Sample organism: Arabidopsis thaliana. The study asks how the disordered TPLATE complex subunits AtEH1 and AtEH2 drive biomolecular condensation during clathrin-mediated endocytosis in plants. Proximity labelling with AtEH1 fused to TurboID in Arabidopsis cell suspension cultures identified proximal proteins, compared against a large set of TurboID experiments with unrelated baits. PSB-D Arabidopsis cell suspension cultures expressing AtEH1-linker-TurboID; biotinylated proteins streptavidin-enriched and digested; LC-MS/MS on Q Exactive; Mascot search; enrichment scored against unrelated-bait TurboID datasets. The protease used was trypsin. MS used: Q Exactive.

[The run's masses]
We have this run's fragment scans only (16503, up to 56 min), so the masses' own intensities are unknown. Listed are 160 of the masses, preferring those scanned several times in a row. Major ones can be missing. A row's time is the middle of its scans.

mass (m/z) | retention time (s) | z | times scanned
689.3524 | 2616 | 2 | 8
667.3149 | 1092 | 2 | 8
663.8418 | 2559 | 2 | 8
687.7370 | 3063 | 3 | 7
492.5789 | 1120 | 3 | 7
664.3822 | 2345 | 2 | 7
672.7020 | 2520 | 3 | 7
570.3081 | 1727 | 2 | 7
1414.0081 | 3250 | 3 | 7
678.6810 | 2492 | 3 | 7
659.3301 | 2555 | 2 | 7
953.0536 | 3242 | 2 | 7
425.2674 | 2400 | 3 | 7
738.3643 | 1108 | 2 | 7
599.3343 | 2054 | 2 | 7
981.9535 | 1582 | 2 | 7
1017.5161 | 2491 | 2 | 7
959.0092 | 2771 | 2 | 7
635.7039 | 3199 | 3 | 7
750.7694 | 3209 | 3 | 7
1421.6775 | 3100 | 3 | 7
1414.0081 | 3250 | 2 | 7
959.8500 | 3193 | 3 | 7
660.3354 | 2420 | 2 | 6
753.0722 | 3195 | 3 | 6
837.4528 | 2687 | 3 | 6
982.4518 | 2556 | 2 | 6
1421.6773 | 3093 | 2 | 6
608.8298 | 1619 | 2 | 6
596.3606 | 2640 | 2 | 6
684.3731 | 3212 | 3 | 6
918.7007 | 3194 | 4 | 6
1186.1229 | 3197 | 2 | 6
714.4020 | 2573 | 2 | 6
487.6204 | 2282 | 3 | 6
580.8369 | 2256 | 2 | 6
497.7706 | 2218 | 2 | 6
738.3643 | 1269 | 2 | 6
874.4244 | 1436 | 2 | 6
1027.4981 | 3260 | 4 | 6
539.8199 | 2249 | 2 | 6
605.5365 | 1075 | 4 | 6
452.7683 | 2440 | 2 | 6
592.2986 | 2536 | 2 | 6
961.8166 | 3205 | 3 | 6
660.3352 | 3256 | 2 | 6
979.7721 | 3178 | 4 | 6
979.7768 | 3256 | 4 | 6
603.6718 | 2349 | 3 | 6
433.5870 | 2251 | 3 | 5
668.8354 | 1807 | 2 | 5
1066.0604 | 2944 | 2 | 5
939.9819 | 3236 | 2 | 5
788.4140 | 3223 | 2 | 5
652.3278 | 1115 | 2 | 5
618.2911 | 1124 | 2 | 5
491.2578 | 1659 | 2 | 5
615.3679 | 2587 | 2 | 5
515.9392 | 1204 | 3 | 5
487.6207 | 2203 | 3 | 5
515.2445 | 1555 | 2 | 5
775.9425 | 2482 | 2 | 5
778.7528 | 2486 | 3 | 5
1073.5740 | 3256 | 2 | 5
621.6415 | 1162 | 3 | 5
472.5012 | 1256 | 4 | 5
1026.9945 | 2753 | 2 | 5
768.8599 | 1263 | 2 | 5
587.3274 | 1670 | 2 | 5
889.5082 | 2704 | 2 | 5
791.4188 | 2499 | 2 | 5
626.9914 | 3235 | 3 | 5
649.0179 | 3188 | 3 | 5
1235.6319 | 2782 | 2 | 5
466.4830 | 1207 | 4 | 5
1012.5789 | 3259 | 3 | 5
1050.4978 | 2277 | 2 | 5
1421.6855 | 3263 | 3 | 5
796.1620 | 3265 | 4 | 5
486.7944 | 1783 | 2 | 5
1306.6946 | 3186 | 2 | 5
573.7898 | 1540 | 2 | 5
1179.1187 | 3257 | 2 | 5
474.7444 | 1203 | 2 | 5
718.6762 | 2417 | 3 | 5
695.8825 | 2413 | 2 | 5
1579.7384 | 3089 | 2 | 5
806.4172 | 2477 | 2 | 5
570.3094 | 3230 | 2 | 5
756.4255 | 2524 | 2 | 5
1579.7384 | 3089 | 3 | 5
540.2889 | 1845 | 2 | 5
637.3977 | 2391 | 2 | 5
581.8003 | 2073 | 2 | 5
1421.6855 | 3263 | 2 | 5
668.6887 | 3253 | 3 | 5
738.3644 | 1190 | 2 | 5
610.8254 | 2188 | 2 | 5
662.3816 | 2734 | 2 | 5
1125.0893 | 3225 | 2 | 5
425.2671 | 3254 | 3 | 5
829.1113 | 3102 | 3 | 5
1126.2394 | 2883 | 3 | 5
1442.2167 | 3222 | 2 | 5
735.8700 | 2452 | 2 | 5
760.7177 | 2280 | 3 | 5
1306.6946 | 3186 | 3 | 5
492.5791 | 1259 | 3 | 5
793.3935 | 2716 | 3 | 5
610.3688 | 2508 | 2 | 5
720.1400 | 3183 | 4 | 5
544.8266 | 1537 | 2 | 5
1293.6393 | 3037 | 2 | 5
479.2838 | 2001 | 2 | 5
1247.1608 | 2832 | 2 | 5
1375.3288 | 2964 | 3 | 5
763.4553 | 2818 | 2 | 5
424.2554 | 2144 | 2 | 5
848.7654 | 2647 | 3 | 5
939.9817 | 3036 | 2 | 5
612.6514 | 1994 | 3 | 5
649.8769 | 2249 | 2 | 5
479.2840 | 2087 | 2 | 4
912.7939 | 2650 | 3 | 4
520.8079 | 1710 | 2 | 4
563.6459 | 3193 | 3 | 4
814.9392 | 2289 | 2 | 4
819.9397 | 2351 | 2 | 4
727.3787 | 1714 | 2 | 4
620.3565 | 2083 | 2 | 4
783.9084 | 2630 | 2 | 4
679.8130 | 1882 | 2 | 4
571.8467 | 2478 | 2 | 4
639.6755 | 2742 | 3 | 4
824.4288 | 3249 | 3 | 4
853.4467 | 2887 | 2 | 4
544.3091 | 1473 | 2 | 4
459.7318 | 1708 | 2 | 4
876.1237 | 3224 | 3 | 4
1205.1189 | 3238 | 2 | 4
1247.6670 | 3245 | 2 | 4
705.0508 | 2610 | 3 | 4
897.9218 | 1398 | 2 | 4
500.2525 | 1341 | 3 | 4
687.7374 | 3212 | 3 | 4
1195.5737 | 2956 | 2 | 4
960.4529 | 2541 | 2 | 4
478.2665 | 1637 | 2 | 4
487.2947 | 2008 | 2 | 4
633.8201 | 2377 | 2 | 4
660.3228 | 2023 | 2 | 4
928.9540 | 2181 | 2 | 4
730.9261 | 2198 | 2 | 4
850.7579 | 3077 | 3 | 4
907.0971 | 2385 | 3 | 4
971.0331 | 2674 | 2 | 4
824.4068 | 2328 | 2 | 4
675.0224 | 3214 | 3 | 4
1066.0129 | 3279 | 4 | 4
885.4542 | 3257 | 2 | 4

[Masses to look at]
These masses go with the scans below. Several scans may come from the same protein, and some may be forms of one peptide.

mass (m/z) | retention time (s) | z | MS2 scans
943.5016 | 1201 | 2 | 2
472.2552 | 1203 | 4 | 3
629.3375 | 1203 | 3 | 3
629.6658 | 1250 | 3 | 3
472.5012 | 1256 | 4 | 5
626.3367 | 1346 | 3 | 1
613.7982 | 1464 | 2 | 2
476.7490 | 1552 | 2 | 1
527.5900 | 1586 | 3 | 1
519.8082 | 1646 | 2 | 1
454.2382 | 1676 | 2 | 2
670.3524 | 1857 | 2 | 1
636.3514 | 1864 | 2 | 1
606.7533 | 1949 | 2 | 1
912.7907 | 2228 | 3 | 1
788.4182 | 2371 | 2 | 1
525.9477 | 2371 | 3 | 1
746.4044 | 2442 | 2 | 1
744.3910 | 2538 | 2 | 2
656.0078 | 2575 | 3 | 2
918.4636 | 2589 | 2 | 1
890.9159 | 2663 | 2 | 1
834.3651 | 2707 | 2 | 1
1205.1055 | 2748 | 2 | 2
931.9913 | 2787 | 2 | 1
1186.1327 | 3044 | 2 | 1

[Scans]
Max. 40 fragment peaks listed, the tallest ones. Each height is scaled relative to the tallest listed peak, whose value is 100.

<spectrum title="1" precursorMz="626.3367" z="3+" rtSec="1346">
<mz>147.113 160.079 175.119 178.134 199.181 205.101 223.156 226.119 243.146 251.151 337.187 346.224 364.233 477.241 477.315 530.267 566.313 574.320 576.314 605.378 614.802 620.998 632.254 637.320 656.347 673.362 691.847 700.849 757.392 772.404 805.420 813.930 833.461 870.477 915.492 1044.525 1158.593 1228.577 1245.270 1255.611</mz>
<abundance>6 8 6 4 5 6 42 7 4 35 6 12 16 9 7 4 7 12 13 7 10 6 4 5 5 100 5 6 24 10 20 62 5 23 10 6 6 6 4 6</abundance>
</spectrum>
Call: HIILQNNENKPVTNSR, 0.99
Source protein: a variant or close relative of hypothetical protein (AT9943_LOCUS11292, A0A7G2EJ78)
Annotated peaks: 175.119 y(1), 477.241 y(4), 576.314 y(5), 673.362 y(6), 337.187 y(6) 2+, 915.492 y(8), 1158.593 y(10), 700.849 y(12) 2+, 757.392 y(13) 2+, 813.930 y(14) 2+, 870.477 y(15) 2+, 251.151 b(2), 364.233 b(3), 477.315 b(4), 605.378 b(5), 833.461 b(7), 656.347 y(6)-NH3, 1255.611 y(11)-NH3, 691.847 y(12)-H2O 2+, 805.420 y(14)-NH3 2+, 346.224 b(3)-H2O, 530.267 b(9)-NH3 2+, 223.156 a(2), 243.146 int NK

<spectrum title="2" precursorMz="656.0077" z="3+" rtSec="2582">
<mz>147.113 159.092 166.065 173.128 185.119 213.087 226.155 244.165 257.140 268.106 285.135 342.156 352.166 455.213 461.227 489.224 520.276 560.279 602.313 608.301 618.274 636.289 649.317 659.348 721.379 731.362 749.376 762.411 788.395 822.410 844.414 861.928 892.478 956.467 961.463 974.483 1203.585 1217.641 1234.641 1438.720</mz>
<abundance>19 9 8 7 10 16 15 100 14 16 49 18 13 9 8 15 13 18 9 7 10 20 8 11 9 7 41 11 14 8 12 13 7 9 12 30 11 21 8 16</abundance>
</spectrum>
Call: FHGFFIPDIEYLKDPK, 0.99
Source protein: Cytoplasmic 60S subunit biogenesis factor REI1 homolog 2 (REIL2, Q9ZQ18)
Annotated peaks: 147.113 y(1), 244.165 y(2), 892.478 y(7), 1217.641 y(10), 285.135 b(2), 342.156 b(3), 489.224 b(4), 636.289 b(5), 749.376 b(6), 961.463 b(8), 1203.585 b(10), 861.928 b(14) 2+, 226.155 y(2)-H2O, 731.362 b(6)-H2O, 257.140 a(2), 461.227 a(4), 608.301 a(5), 721.379 a(6), 213.087 int PD, 352.166 int GFF, 455.213 int PDIE, 520.276 int YLKD, 618.274 int PDIEY

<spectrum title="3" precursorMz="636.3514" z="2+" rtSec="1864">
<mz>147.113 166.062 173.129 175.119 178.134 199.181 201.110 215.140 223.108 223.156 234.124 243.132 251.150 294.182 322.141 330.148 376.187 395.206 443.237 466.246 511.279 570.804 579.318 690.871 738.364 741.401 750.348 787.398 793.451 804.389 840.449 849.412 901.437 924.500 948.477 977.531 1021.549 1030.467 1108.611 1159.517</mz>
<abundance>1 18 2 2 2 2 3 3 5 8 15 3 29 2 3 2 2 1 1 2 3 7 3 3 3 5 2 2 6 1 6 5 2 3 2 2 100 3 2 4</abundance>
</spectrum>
Call: IHPMTIIAGYR, 0.99
Source protein: T-complex protein 1 subunit beta (CCT2, Q940P8)
Annotated peaks: 175.119 y(1), 395.206 y(3), 466.246 y(4), 579.318 y(5), 793.451 y(7), 924.500 y(8), 1021.549 y(9), 511.279 y(9) 2+, 251.150 b(2), 570.804 y(10)-H2O 2+, 223.156 a(2), 215.140 int TI, 330.148 int PMT

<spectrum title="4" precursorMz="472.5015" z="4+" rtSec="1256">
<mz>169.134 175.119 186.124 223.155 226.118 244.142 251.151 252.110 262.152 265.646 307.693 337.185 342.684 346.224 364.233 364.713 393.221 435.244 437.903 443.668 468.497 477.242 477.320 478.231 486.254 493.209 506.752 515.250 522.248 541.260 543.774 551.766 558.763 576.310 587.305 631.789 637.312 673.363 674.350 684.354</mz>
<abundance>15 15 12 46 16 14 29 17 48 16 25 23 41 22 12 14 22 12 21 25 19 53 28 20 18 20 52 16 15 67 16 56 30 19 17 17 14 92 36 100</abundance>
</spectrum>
Call: HIILHNNEN[Deamidated]KPVTNSR, 0.60 / HIILHNN[Deamidated]ENKPVTNSR, 0.25 / HIILHN[Deamidated]NENKPVTNSR, 0.05
Source protein: hypothetical protein (AT9943_LOCUS11292, A0A7G2EJ78)
Annotated peaks, taking the likeliest candidate: 175.119 y(1), 262.152 y(2), 477.242 y(4), 576.310 y(5), 673.363 y(6), 337.185 y(6) 2+, 637.312 y(11) 2+, 251.151 b(2), 364.233 b(3), 477.320 b(4), 307.693 b(5) 2+, 364.713 b(6) 2+, 486.254 b(8) 2+, 543.774 b(9) 2+, 437.903 b(11) 3+, 244.142 y(2)-H2O, 346.224 b(3)-H2O, 223.155 a(2), 252.110 int HN

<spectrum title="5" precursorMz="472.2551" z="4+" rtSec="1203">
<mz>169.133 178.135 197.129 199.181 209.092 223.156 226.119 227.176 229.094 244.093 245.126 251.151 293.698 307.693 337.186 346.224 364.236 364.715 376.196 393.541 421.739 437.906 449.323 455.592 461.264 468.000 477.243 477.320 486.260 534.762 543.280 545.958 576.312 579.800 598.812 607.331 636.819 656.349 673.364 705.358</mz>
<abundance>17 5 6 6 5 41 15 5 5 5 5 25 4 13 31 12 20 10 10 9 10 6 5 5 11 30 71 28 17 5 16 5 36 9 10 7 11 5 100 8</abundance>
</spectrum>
Call: HIILHNNENKPVTNSR, 0.99
Source protein: hypothetical protein (AT9943_LOCUS11292, A0A7G2EJ78)
Annotated peaks: 376.196 y(3), 477.243 y(4), 576.312 y(5), 673.364 y(6), 337.186 y(6) 2+, 579.800 y(10) 2+, 636.819 y(11) 2+, 705.358 y(12) 2+, 545.958 y(14) 3+, 251.151 b(2), 364.236 b(3), 477.320 b(4), 307.693 b(5) 2+, 364.715 b(6) 2+, 421.739 b(7) 2+, 486.260 b(8) 2+, 543.280 b(9) 2+, 607.331 b(10) 2+, 245.126 y(2)-NH3, 346.224 b(3)-H2O, 534.762 b(9)-NH3 2+, 598.812 b(10)-NH3 2+, 223.156 a(2), 449.323 a(4), 468.000 precursor-NH3 4+, 169.133 int PV-CO, 197.129 int PV, 199.181 int II-CO, 227.176 int II, 229.094 int NN, 244.093 int NE

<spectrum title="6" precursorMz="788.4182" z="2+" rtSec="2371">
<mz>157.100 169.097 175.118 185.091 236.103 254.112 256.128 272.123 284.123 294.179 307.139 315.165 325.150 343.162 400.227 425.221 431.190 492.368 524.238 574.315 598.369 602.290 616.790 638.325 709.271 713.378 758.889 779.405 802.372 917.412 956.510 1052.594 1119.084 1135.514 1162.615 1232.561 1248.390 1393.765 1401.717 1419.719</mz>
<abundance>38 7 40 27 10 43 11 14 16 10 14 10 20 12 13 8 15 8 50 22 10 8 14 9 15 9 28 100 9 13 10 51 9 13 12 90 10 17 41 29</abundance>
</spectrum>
Call: RPFPVLNLDFSDR, 0.90
Source protein: hypothetical protein (AT9943_LOCUS11292, A0A7G2EJ78)
Annotated peaks: 175.118 y(1), 524.238 y(4), 1419.719 y(12), 1052.594 b(9), 1401.717 b(12), 779.405 precursor-H2O 2+, 343.162 int NLD

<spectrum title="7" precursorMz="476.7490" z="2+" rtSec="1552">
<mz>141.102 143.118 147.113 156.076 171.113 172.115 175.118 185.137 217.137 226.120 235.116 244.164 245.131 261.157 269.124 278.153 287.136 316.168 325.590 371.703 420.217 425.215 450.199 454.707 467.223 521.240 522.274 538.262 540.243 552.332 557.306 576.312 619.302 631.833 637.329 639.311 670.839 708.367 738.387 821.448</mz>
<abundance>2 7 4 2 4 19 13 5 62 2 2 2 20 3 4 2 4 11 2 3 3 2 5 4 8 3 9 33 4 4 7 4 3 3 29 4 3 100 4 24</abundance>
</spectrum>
Call: MLAVAYER, 0.99
Source protein: Exocyst complex component SEC10a (SEC10a, X5JA13) (or a close relative)
Annotated peaks: 175.118 y(1), 467.223 y(3), 538.262 y(4), 637.329 y(5), 708.367 y(6), 821.448 y(7), 245.131 b(2), 316.168 b(3), 287.136 y(2)-NH3, 450.199 y(3)-NH3, 521.240 y(4)-NH3, 217.137 a(2), 143.118 int AV-CO, 171.113 int AV
Likely interfering peptide: STVHDVVLVGGSTR (3+, m/z 476.26): 420.217 y(4), 425.215 b(4), 540.243 b(5), 576.312 y(6), 639.311 b(6)

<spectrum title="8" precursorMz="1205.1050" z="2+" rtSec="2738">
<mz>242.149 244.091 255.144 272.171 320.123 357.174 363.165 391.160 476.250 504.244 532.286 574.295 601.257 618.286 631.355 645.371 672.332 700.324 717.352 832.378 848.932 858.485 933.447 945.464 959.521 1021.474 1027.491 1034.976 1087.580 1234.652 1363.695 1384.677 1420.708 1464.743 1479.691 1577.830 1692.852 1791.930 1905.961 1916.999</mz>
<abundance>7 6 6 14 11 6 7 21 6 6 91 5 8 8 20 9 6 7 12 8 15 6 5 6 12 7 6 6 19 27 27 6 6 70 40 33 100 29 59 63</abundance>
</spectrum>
Call: FDGAINVDITEFQTNLVPYPR, 0.99
Source protein: Tubulin alpha-5 chain (TUBA5, B9DHQ0) (or a close relative)
Annotated peaks: 272.171 y(2), 532.286 y(4), 631.355 y(5), 858.485 y(7), 959.521 y(8), 1087.580 y(9), 1234.652 y(10), 1363.695 y(11), 1464.743 y(12), 1577.830 y(13), 1692.852 y(14), 1791.930 y(15), 1905.961 y(16), 320.123 b(3), 391.160 b(4), 504.244 b(5), 618.286 b(6), 717.352 b(7), 832.378 b(8), 945.464 b(9), 255.144 y(2)-NH3, 601.257 b(6)-NH3, 700.324 b(7)-NH3, 363.165 a(4), 476.250 a(5), 242.149 int GAI, 244.091 int DGA, 357.174 int DGAI

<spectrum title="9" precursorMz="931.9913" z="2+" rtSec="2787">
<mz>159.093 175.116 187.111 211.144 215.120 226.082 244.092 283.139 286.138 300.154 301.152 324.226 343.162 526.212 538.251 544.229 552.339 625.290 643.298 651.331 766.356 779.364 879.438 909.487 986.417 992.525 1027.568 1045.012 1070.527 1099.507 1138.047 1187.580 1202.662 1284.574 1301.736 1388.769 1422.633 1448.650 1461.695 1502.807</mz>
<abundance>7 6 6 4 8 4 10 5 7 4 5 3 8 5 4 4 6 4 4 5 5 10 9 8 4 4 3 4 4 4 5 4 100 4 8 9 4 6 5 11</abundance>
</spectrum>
Call: SSSVNSVPLILDIEDFK, 0.99
Source protein: Exocyst complex component SEC10a (SEC10a, X5JA13) (or a close relative)
Annotated peaks: 538.251 y(4), 651.331 y(5), 766.356 y(6), 879.438 y(7), 992.525 y(8), 1202.662 y(10), 1301.736 y(11), 1388.769 y(12), 1502.807 y(13), 244.092 b(3)-H2O, 343.162 b(4)-H2O, 544.229 b(6)-H2O, 643.298 b(7)-H2O, 211.144 int PL, 283.139 int SVN-H2O, 301.152 int SVN, 324.226 int PLI, 552.339 int PLILD

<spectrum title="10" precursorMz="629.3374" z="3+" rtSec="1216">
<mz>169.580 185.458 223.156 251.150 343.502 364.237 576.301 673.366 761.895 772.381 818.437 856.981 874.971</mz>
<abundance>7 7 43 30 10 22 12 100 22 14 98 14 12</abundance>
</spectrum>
The same neutral mass as scan 5, in a different charge state and at about the same time. Shared peaks include that scan's b(2), b(3) and y(6).
Call: HIILHNNENKPVTNSR, 0.90
Source protein: hypothetical protein (AT9943_LOCUS11292, A0A7G2EJ78)
Annotated peaks: 673.366 y(6), 761.895 y(13) 2+, 818.437 y(14) 2+, 874.971 y(15) 2+, 251.150 b(2), 364.237 b(3), 223.156 a(2)

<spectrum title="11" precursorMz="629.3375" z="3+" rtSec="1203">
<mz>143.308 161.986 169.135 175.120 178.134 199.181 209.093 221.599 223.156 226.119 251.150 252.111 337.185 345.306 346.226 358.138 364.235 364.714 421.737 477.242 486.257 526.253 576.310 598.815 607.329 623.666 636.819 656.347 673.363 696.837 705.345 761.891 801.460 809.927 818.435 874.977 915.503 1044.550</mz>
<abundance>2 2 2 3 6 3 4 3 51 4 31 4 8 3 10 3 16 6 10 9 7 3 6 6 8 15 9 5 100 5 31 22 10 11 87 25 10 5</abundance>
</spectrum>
Same precursor as scan 10 and at about the same time. The peaks in common include that scan's b(2), b(3), y(6), y(13) 2+, y(14) 2+ and y(15) 2+.
Call: HIILHNNENKPVTNSR, 0.99
Source protein: hypothetical protein (AT9943_LOCUS11292, A0A7G2EJ78)
Annotated peaks: 175.120 y(1), 477.242 y(4), 576.310 y(5), 673.363 y(6), 337.185 y(6) 2+, 801.460 y(7), 915.503 y(8), 1044.550 y(9), 636.819 y(11) 2+, 705.345 y(12) 2+, 761.891 y(13) 2+, 818.435 y(14) 2+, 874.977 y(15) 2+, 251.150 b(2), 364.235 b(3), 364.714 b(6) 2+, 421.737 b(7) 2+, 486.257 b(8) 2+, 607.329 b(10) 2+, 696.837 y(12)-NH3 2+, 809.927 y(14)-NH3 2+, 346.226 b(3)-H2O, 598.815 b(10)-NH3 2+, 223.156 a(2), 623.666 precursor-NH3 3+, 252.111 int HN, 358.138 int NNE

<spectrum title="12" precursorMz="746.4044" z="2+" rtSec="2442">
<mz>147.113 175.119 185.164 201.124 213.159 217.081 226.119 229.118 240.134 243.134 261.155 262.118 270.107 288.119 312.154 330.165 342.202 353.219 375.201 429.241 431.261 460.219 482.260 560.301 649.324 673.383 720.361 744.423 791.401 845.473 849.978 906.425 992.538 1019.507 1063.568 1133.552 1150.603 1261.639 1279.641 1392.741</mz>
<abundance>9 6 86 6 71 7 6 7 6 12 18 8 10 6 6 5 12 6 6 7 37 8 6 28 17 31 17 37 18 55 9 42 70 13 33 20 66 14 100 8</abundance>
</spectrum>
Call: VLESAFTALEGLNK, 0.99
Source protein: Exocyst complex component SEC10a (SEC10a, X5JA13) (or a close relative)
Annotated peaks: 147.113 y(1), 261.155 y(2), 431.261 y(4), 560.301 y(5), 673.383 y(6), 744.423 y(7), 845.473 y(8), 992.538 y(9), 1063.568 y(10), 1150.603 y(11), 1279.641 y(12), 1392.741 y(13), 213.159 b(2), 342.202 b(3), 1261.639 y(12)-H2O, 482.260 b(5)-H2O, 185.164 a(2), 217.081 int ES, 243.134 int LE, 270.107 int ESA-H2O, 288.119 int ESA, 312.154 int LES-H2O, 330.165 int LES

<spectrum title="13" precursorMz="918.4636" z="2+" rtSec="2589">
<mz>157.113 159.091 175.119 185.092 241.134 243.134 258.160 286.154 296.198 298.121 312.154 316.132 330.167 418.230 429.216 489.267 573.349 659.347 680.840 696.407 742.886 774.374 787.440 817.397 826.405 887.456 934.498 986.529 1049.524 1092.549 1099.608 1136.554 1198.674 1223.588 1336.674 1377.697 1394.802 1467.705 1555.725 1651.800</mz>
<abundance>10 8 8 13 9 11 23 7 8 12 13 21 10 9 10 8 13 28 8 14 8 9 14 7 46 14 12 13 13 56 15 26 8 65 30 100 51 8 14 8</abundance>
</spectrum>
Call: IAPSMLSSDFANLAAEAK, 0.99
Source protein: ribulose-phosphate 3-epimerase (AT9943_LOCUS4496, A0A7G2E5Z7)
Annotated peaks: 418.230 y(4), 489.267 y(5), 787.440 y(8), 934.498 y(9), 1049.524 y(10), 1136.554 y(11), 1223.588 y(12), 1336.674 y(13), 1467.705 y(14), 1651.800 y(16), 826.405 y(16) 2+, 330.167 y(3)-NH3, 817.397 y(16)-H2O 2+, 298.121 int PSM-H2O, 316.132 int PSM, 429.216 int PSML

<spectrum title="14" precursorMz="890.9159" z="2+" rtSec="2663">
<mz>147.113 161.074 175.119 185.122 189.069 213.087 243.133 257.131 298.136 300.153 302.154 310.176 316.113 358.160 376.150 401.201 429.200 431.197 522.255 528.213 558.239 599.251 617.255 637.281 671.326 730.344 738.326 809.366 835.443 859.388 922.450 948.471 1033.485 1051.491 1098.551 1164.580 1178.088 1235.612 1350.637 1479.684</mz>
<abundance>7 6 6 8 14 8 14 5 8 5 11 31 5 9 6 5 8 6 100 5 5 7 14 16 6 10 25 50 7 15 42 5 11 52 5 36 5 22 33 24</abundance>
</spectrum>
Call: GMIEDALEIATDPDYK, 0.99
Source protein: Coatomer subunit beta'-3 (At3g15980, Q8L828)
Annotated peaks: 147.113 y(1), 310.176 y(2), 522.255 y(4), 637.281 y(5), 738.326 y(6), 809.366 y(7), 922.450 y(8), 1051.491 y(9), 1164.580 y(10), 1235.612 y(11), 1350.637 y(12), 1479.684 y(13), 189.069 b(2), 302.154 b(3), 431.197 b(4), 617.255 b(6), 730.344 b(7), 859.388 b(8), 1033.485 y(9)-H2O, 528.213 b(5)-H2O, 599.251 b(6)-H2O, 161.074 a(2), 213.087 int DP, 243.133 int IE, 300.153 int DAL, 316.113 int EDA, 358.160 int IED, 376.150 int PDY, 401.201 int IATD, 429.200 int IEDA

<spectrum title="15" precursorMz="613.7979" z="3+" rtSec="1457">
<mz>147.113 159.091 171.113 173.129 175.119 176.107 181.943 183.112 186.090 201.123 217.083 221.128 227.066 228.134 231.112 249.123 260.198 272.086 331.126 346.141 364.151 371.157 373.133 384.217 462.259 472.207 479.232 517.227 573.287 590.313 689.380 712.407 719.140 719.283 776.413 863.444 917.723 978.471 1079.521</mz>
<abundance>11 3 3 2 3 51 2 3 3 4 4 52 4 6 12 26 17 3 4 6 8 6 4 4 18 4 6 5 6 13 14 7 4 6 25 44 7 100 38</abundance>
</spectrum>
Call: no reliable match
Part of the spectrum fits: FTDSSVQSDIK (2+, m/z 613.80): 147.113 y(1), 249.123 b(2), 260.198 y(2), 364.151 b(3), 462.259 y(4), 590.313 y(5), 689.380 y(6), 776.413 y(7), 863.444 y(8), 978.471 y(9), 1079.521 y(10)

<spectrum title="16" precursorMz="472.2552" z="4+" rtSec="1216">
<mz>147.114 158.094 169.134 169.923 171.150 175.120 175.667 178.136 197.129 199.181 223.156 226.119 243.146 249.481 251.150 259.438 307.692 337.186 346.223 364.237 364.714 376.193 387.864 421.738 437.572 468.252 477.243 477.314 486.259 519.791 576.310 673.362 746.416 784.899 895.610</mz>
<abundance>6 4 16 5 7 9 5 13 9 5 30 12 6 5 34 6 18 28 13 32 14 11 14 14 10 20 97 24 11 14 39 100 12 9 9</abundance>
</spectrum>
The same precursor as scan 5 and at about the same time. Recurring here: scan 5's b(6) 2+, b(7) 2+, b(8) 2+, y(3), y(4), y(5), y(6) and y(6) 2+.
Call: HIILHNNENKPVTNSR, 0.99
Source protein: hypothetical protein (AT9943_LOCUS11292, A0A7G2EJ78)
Annotated peaks: 175.120 y(1), 376.193 y(3), 477.243 y(4), 576.310 y(5), 673.362 y(6), 337.186 y(6) 2+, 251.150 b(2), 364.237 b(3), 477.314 b(4), 307.692 b(5) 2+, 364.714 b(6) 2+, 421.738 b(7) 2+, 486.259 b(8) 2+, 437.572 b(11) 3+, 158.094 y(1)-NH3, 346.223 b(3)-H2O, 223.156 a(2), 169.134 int PV-CO, 197.129 int PV, 243.146 int NK

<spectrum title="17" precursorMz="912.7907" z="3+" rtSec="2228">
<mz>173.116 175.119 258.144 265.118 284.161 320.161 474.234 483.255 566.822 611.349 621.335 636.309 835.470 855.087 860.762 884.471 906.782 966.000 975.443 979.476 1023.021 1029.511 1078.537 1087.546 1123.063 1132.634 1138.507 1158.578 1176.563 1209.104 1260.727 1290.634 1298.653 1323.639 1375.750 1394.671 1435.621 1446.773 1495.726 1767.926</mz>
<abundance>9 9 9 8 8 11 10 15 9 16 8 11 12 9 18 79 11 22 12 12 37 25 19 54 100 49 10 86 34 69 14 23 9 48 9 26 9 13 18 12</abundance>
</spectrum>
Call: GVYTAAENYPSHADKPSITLVEAFR, 0.99
Source protein: Coatomer subunit beta'-3 (At3g15980, Q8L828)
Annotated peaks: 175.119 y(1), 621.335 y(5), 835.470 y(7), 1132.634 y(10), 566.822 y(10) 2+, 1260.727 y(11), 1375.750 y(12), 1767.926 y(16), 884.471 y(16) 2+, 966.000 y(17) 2+, 1023.021 y(18) 2+, 1087.546 y(19) 2+, 1123.063 y(20) 2+, 1158.578 y(21) 2+, 1209.104 y(22) 2+, 1290.634 y(23) 2+, 860.762 y(23) 3+, 320.161 b(3), 1078.537 y(19)-H2O 2+, 474.234 b(5)-H2O, 906.782 precursor-H2O 3+, 265.118 int YT, 636.309 int PSHADK

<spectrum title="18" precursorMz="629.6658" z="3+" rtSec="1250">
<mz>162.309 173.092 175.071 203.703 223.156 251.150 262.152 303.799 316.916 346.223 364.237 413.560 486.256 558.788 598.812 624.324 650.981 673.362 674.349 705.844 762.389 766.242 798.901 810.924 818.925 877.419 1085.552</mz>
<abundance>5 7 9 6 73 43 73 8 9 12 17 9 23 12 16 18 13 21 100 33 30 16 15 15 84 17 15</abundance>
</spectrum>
Against scan 16, the neutral mass is about 0.98 Da heavier. The peaks in common include scan 16's b(2), b(3) and b(8) 2+. Shifted by that mass: that scan's y(6) to 674.349.
Call: HIILHNNENKPVTN[Deamidated]SR, 0.90
Source protein: hypothetical protein (AT9943_LOCUS11292, A0A7G2EJ78)
Annotated peaks: 262.152 y(2), 674.349 y(6), 705.844 y(12) 2+, 762.389 y(13) 2+, 818.925 y(14) 2+, 251.150 b(2), 364.237 b(3), 486.256 b(8) 2+, 1085.552 b(9), 346.223 b(3)-H2O, 598.812 b(10)-NH3 2+, 223.156 a(2)

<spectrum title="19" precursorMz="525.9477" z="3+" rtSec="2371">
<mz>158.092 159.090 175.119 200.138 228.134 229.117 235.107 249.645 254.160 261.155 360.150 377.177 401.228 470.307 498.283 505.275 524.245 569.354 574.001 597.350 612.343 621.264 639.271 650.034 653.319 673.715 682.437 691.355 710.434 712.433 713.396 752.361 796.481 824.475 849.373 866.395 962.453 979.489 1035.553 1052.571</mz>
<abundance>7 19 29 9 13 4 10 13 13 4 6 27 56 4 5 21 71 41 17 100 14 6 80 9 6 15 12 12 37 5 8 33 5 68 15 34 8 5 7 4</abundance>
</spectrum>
Call: RPFPVLNLDFSDR, 0.99
Source protein: hypothetical protein (AT9943_LOCUS11292, A0A7G2EJ78)
Annotated peaks: 175.119 y(1), 377.177 y(3), 524.245 y(4), 639.271 y(5), 752.361 y(6), 866.395 y(7), 979.489 y(8), 254.160 b(2), 401.228 b(3), 498.283 b(4), 249.645 b(4) 2+, 597.350 b(5), 710.434 b(6), 824.475 b(7), 158.092 y(1)-NH3, 360.150 y(3)-NH3, 621.264 y(5)-H2O, 849.373 y(7)-NH3, 962.453 y(8)-NH3, 653.319 y(11)-NH3 2+, 1035.553 b(9)-NH3, 569.354 a(5), 682.437 a(6), 796.481 a(7), 200.138 int LN-CO, 228.134 int LN, 229.117 int LD, 235.107 int FS

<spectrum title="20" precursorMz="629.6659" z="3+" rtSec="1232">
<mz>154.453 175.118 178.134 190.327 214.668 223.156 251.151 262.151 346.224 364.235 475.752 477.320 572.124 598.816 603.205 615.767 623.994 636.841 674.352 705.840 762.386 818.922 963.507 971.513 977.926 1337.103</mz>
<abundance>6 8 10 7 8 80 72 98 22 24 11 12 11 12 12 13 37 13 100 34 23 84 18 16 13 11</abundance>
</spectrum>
The same precursor as scan 18 and at about the same time. Recurring here: that scan's b(2), b(3), y(2), y(6), y(12) 2+, y(13) 2+ and y(14) 2+.
Call: HIILHNNENKPVTN[Deamidated]SR, 0.90
Source protein: hypothetical protein (AT9943_LOCUS11292, A0A7G2EJ78)
Annotated peaks: 175.118 y(1), 262.151 y(2), 674.352 y(6), 705.840 y(12) 2+, 762.386 y(13) 2+, 818.922 y(14) 2+, 251.151 b(2), 364.235 b(3), 477.320 b(4), 971.513 b(8), 346.224 b(3)-H2O, 598.816 b(10)-NH3 2+, 223.156 a(2), 623.994 precursor-NH3 3+

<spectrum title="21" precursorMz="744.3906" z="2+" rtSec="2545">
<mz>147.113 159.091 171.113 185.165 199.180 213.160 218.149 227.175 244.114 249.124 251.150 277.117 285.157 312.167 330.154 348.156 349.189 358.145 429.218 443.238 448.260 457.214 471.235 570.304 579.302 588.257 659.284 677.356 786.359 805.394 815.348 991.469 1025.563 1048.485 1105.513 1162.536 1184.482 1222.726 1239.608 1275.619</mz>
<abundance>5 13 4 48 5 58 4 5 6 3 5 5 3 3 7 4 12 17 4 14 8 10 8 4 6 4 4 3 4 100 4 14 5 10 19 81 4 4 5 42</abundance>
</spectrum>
Call: VLLGGGWPEMVMAK, 0.99
Source protein: T-complex protein 1 subunit beta (CCT2, Q940P8)
Annotated peaks: 147.113 y(1), 218.149 y(2), 349.189 y(3), 448.260 y(4), 579.302 y(5), 805.394 y(7), 991.469 y(8), 1048.485 y(9), 1105.513 y(10), 1162.536 y(11), 1275.619 y(12), 213.160 b(2), 185.165 a(2), 171.113 int LG, 199.180 int LL-CO, 227.175 int LL, 285.157 int LGGG, 358.145 int PEM, 659.284 int PEMVMA, 159.091 immonium W

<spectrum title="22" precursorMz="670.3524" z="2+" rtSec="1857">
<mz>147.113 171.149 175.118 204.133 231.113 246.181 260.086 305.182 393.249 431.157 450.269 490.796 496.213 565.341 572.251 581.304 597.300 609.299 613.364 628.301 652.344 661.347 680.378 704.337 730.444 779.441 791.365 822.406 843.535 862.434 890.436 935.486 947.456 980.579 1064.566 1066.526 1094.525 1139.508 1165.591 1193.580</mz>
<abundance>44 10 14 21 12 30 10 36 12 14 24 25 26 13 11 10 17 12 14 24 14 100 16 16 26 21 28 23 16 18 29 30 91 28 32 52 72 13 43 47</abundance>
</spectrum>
Call: RDLNEYVGFVK, 0.99
Source protein: Exocyst complex component SEC10a (SEC10a, X5JA13) (or a close relative)
Annotated peaks: 147.113 y(1), 246.181 y(2), 393.249 y(3), 450.269 y(4), 628.301 b(5), 791.365 b(6), 890.436 b(7), 947.456 b(8), 1094.525 b(9), 597.300 b(10) 2+, 1165.591 y(10)-H2O, 862.434 a(7), 1066.526 a(9), 661.347 precursor-H2O 2+

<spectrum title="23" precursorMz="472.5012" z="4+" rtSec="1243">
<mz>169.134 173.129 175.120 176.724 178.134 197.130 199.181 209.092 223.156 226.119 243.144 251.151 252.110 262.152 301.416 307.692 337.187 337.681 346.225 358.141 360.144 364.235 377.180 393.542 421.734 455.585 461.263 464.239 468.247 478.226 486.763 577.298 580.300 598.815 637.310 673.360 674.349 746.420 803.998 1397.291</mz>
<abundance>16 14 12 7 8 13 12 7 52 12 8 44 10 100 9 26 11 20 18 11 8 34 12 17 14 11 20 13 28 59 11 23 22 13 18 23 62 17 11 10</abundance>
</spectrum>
Same neutral mass as scan 18, in a different charge state and at about the same time. Shared peaks include that scan's b(2), b(3), y(2) and y(6).
Call: HIILHNNENKPVTN[Deamidated]SR, 0.99
Source protein: hypothetical protein (AT9943_LOCUS11292, A0A7G2EJ78)
Annotated peaks: 175.120 y(1), 262.152 y(2), 377.180 y(3), 478.226 y(4), 577.298 y(5), 674.349 y(6), 337.681 y(6) 2+, 637.310 y(11) 2+, 251.151 b(2), 364.235 b(3), 307.692 b(5) 2+, 421.734 b(7) 2+, 346.225 b(3)-H2O, 598.815 b(10)-NH3 2+, 223.156 a(2), 468.247 precursor-NH3 4+, 169.134 int PV-CO, 197.130 int PV, 243.144 int NK, 252.110 int HN

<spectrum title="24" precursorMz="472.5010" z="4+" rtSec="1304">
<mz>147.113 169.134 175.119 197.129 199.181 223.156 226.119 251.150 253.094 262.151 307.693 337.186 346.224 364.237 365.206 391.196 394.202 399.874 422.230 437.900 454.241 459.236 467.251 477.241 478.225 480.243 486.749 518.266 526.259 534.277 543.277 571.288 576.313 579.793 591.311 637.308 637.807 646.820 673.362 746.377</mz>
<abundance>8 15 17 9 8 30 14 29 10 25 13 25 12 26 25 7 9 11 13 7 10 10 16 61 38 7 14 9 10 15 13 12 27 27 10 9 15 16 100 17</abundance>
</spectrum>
Same neutral mass as scan 18, at another charge. A modification may sit on another residue here, which would move the fragments between the two sites. The peaks in common include that scan's b(2), b(3) and y(2).
Call: HIILHN[Deamidated]NENKPVTNSR, 0.95 / HIILHNN[Deamidated]ENKPVTNSR, 0.05
Source protein: hypothetical protein (AT9943_LOCUS11292, A0A7G2EJ78)
Annotated peaks, taking the likeliest candidate: 175.119 y(1), 262.151 y(2), 477.241 y(4), 576.313 y(5), 673.362 y(6), 337.186 y(6) 2+, 579.793 y(10) 2+, 637.308 y(11) 2+, 251.150 b(2), 364.237 b(3), 307.693 b(5) 2+, 365.206 b(6) 2+, 422.230 b(7) 2+, 486.749 b(8) 2+, 437.900 b(11) 3+, 459.236 y(4)-H2O, 571.288 y(10)-NH3 2+, 346.224 b(3)-H2O, 223.156 a(2), 169.134 int PV-CO, 197.129 int PV, 253.094 int HN[Deamidated]

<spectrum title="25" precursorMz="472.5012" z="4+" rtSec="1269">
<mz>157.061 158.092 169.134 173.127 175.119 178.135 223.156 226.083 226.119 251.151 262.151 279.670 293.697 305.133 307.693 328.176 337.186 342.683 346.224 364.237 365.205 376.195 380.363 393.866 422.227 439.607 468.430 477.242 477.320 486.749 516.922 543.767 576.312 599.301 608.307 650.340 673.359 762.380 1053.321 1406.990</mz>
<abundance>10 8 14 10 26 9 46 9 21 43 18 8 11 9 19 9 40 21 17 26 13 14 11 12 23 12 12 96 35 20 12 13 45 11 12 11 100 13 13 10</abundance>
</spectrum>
The same precursor as scan 23 and at about the same time. A modification may sit on another residue here, which would move the fragments between the two sites. Shared peaks include scan 23's b(2), b(3), b(5) 2+, y(1) and y(2).
Call: HIILHN[Deamidated]NENKPVTNSR, 0.85 / HIILHNN[Deamidated]ENKPVTNSR, 0.10
Source protein: hypothetical protein (AT9943_LOCUS11292, A0A7G2EJ78)
Annotated peaks, taking the likeliest candidate: 175.119 y(1), 262.151 y(2), 376.195 y(3), 477.242 y(4), 576.312 y(5), 673.359 y(6), 337.186 y(6) 2+, 762.380 y(13) 2+, 251.151 b(2), 364.237 b(3), 477.320 b(4), 307.693 b(5) 2+, 365.205 b(6) 2+, 422.227 b(7) 2+, 486.749 b(8) 2+, 543.767 b(9) 2+, 158.092 y(1)-NH3, 328.176 y(6)-H2O 2+, 346.224 b(3)-H2O, 599.301 b(10)-NH3 2+, 223.156 a(2)

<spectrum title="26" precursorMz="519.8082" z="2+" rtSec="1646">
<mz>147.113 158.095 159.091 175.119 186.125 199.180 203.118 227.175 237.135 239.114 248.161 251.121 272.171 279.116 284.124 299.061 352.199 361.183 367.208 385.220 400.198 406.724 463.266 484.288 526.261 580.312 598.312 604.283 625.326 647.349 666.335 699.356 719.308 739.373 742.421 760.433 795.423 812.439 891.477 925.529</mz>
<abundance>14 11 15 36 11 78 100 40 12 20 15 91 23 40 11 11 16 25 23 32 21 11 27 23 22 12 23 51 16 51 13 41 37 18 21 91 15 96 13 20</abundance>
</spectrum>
Call: LLLTHWQK, 0.98
Source protein: Exocyst complex component SEC10a (SEC10a, X5JA13) (or a close relative)
Annotated peaks: 147.113 y(1), 598.312 y(4), 699.356 y(5), 812.439 y(6), 406.724 y(6) 2+, 925.529 y(7), 463.266 y(7) 2+, 227.175 b(2), 199.180 a(2), 352.199 int LTH, 159.091 immonium W
Likely interfering peptide: FMIYVHTK (2+, m/z 519.78): 248.161 y(2), 279.116 b(2), 385.220 y(3), 484.288 y(4), 647.349 y(5), 760.433 y(6), 891.477 y(7)

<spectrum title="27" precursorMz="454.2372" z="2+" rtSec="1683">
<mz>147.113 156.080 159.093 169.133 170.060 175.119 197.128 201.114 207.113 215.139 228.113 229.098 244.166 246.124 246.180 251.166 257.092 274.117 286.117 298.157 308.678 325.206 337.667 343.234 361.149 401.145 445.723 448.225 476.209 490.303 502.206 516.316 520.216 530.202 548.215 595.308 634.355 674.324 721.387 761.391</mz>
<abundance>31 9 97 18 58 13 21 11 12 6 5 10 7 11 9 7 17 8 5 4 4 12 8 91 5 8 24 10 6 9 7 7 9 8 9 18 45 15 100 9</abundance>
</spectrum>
Call: WSGSFPVK, 0.99
Source protein: hypothetical protein (AT9943_LOCUS11292, A0A7G2EJ78)
Annotated peaks: 147.113 y(1), 246.180 y(2), 343.234 y(3), 490.303 y(4), 634.355 y(6), 721.387 y(7), 274.117 b(2), 308.678 y(6)-H2O 2+, 246.124 a(2), 445.723 precursor-NH3 2+, 169.133 int PV-CO, 197.128 int PV, 159.093 immonium W

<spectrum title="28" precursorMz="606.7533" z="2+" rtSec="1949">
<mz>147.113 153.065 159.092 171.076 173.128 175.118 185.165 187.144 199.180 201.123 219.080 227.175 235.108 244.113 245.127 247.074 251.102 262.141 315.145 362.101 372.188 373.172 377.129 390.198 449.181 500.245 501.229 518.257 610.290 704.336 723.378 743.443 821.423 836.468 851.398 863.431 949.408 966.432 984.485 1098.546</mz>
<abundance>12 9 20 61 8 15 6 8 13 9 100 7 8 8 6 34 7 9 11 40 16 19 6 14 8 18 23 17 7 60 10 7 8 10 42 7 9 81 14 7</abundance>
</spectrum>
Call: DMDFWQQDK, 0.99
Source protein: hypothetical protein (AT9943_LOCUS11292, A0A7G2EJ78)
Annotated peaks: 147.113 y(1), 262.141 y(2), 390.198 y(3), 518.257 y(4), 704.336 y(5), 851.398 y(6), 966.432 y(7), 247.074 b(2), 362.101 b(3), 372.188 y(3)-H2O, 373.172 y(3)-NH3, 500.245 y(4)-H2O, 501.229 y(4)-NH3, 949.408 y(7)-NH3, 219.080 a(2), 315.145 int WQ, 449.181 int DFW, 159.092 immonium W

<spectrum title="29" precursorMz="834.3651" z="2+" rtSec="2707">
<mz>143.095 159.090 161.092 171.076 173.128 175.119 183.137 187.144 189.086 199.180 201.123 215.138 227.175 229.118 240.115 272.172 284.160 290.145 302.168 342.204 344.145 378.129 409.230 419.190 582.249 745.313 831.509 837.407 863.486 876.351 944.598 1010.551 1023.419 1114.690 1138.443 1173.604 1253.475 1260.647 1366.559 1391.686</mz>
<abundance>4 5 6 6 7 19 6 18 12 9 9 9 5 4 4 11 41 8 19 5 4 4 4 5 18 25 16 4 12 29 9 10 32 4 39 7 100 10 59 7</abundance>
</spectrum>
Call: TSLLDDFMYYEDR, 0.99
Source protein: hypothetical protein (AT9943_LOCUS11292, A0A7G2EJ78)
Annotated peaks: 175.119 y(1), 290.145 y(2), 419.190 y(3), 582.249 y(4), 745.313 y(5), 876.351 y(6), 1023.419 y(7), 1138.443 y(8), 1253.475 y(9), 1366.559 y(10), 189.086 b(2), 302.168 b(3), 171.076 b(2)-H2O, 284.160 b(3)-H2O, 161.092 a(2), 173.128 int SL-CO, 199.180 int LL-CO, 201.123 int SL, 227.175 int LL, 229.118 int LD, 342.204 int LLD, 344.145 int LDD, 378.129 int DDF

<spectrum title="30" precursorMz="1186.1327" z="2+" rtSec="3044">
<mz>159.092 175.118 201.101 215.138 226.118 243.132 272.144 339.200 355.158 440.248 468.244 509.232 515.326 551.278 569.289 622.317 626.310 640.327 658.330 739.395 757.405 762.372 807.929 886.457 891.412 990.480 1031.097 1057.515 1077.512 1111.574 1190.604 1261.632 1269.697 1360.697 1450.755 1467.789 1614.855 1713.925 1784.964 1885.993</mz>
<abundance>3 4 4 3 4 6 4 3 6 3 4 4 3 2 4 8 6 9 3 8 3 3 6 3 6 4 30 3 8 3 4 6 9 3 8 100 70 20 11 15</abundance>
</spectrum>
Call: EAATITAVFPTPNEVMAILVQR, 0.90
Source protein: Exocyst complex component SEC10a (SEC10a, X5JA13) (or a close relative)
Annotated peaks: 175.118 y(1), 515.326 y(4), 1269.697 y(11), 1467.789 y(13), 1614.855 y(14), 807.929 y(14) 2+, 1713.925 y(15), 1784.964 y(16), 1885.993 y(17), 658.330 b(7), 757.405 b(8), 1450.755 y(13)-NH3, 355.158 b(4)-H2O, 468.244 b(5)-H2O, 569.289 b(6)-H2O, 640.327 b(7)-H2O, 739.395 b(8)-H2O, 886.457 b(9)-H2O, 215.138 int TI

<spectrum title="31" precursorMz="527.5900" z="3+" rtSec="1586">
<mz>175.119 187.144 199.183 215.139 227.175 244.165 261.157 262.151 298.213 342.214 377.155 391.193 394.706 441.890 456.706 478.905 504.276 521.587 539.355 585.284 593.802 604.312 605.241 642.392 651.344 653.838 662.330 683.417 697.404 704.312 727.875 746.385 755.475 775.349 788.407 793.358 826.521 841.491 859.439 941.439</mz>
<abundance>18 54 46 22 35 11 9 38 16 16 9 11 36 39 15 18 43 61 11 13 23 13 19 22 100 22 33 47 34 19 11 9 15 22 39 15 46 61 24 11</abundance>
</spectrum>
Call: EQHNNVAHFLESR, 0.99
Source protein: Coatomer subunit beta'-3 (At3g15980, Q8L828)
Annotated peaks: 175.119 y(1), 262.151 y(2), 391.193 y(3), 504.276 y(4), 651.344 y(5), 788.407 y(6), 394.706 y(6) 2+, 859.439 y(7), 593.802 y(10) 2+, 662.330 y(11) 2+, 441.890 y(11) 3+, 793.358 b(7), 585.284 y(10)-NH3 2+, 377.155 b(3)-H2O, 605.241 b(5)-H2O, 704.312 b(6)-H2O, 775.349 b(7)-H2O, 456.706 b(8)-H2O 2+, 521.587 precursor-H2O 3+

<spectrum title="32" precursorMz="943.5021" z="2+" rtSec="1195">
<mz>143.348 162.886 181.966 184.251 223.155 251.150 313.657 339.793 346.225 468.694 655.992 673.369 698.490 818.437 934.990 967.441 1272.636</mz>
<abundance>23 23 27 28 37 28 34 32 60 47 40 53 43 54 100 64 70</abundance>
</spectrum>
The same neutral mass as scan 10, at another charge and at about the same time. Recurring here: scan 10's b(2), y(6) and y(14) 2+.
Call: HIILHNNENKPVTNSR, 0.60
Source protein: hypothetical protein (AT9943_LOCUS11292, A0A7G2EJ78), if the peptide is right
Annotated peaks: 673.369 y(6), 1272.636 y(11), 818.437 y(14) 2+, 251.150 b(2), 346.225 b(3)-H2O, 223.155 a(2), 934.990 precursor-NH3 2+

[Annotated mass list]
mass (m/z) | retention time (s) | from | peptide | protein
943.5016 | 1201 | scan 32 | HIILHNNENKPVTNSR (uncertain) | hypothetical protein (A0A7G2EJ78), if the peptide is right
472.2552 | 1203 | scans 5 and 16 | HIILHNNENKPVTNSR | hypothetical protein (A0A7G2EJ78)
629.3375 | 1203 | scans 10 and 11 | HIILHNNENKPVTNSR | hypothetical protein (A0A7G2EJ78)
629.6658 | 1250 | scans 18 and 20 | HIILHNNENKPVTN[Deamidated]SR | hypothetical protein (A0A7G2EJ78)
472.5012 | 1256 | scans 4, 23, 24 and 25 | HIILHNNENKPVTN[Deamidated]SR | hypothetical protein (A0A7G2EJ78)
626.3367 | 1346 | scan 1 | HIILQNNENKPVTNSR | a variant or close relative of hypothetical protein (A0A7G2EJ78)
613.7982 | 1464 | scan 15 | not assigned | -
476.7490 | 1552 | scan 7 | MLAVAYER | SEC10a (or a close relative)
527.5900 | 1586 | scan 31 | EQHNNVAHFLESR | At3g15980
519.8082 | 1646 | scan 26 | LLLTHWQK | SEC10a (or a close relative)
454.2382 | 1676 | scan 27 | WSGSFPVK | hypothetical protein (A0A7G2EJ78)
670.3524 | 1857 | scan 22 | RDLNEYVGFVK | SEC10a (or a close relative)
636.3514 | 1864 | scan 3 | IHPMTIIAGYR | CCT2
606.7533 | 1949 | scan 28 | DMDFWQQDK | hypothetical protein (A0A7G2EJ78)
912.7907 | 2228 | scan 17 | GVYTAAENYPSHADKPSITLVEAFR | At3g15980
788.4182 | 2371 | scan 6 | RPFPVLNLDFSDR | hypothetical protein (A0A7G2EJ78)
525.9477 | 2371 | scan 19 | RPFPVLNLDFSDR | hypothetical protein (A0A7G2EJ78)
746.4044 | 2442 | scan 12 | VLESAFTALEGLNK | SEC10a (or a close relative)
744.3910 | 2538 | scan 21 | VLLGGGWPEMVMAK | CCT2
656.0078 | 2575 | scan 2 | FHGFFIPDIEYLKDPK | REIL2
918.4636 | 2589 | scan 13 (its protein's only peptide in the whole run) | IAPSMLSSDFANLAAEAK | ribulose-phosphate 3-epimerase (A0A7G2E5Z7) (rests on one peptide)
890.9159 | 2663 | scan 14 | GMIEDALEIATDPDYK | At3g15980
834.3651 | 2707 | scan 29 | TSLLDDFMYYEDR | hypothetical protein (A0A7G2EJ78)
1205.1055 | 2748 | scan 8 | FDGAINVDITEFQTNLVPYPR | TUBA5 (or a close relative)
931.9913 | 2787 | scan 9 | SSSVNSVPLILDIEDFK | SEC10a (or a close relative)
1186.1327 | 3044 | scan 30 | EAATITAVFPTPNEVMAILVQR | SEC10a (or a close relative)

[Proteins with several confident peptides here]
- Scans 1, 4, 5, 6, 10, 11, 16, 18, 19, 20, 23, 24, 25, 27, 28 and 29: 6 peptides of hypothetical protein (AT9943_LOCUS11292, A0A7G2EJ78) or of its close relatives. Scan 32 may belong here too.
- Scans 3 and 21: 2 peptides of T-complex protein 1 subunit beta (CCT2, Q940P8). These scans cover residues 116-126 and 401-414 of its 527 residues.
- Scans 7, 9, 12, 22, 26 and 30: 6 peptides of Exocyst complex component SEC10a (SEC10a, X5JA13). These scans cover residues 12-28, 351-372, 408-415, 699-712, 726-733 and 746-756 of its 825 residues. Each could also come from a close relative.
- Scans 14, 17 and 31: 3 peptides of Coatomer subunit beta'-3 (At3g15980, Q8L828). These scans cover residues 617-645 and 817-841 of its 909 residues.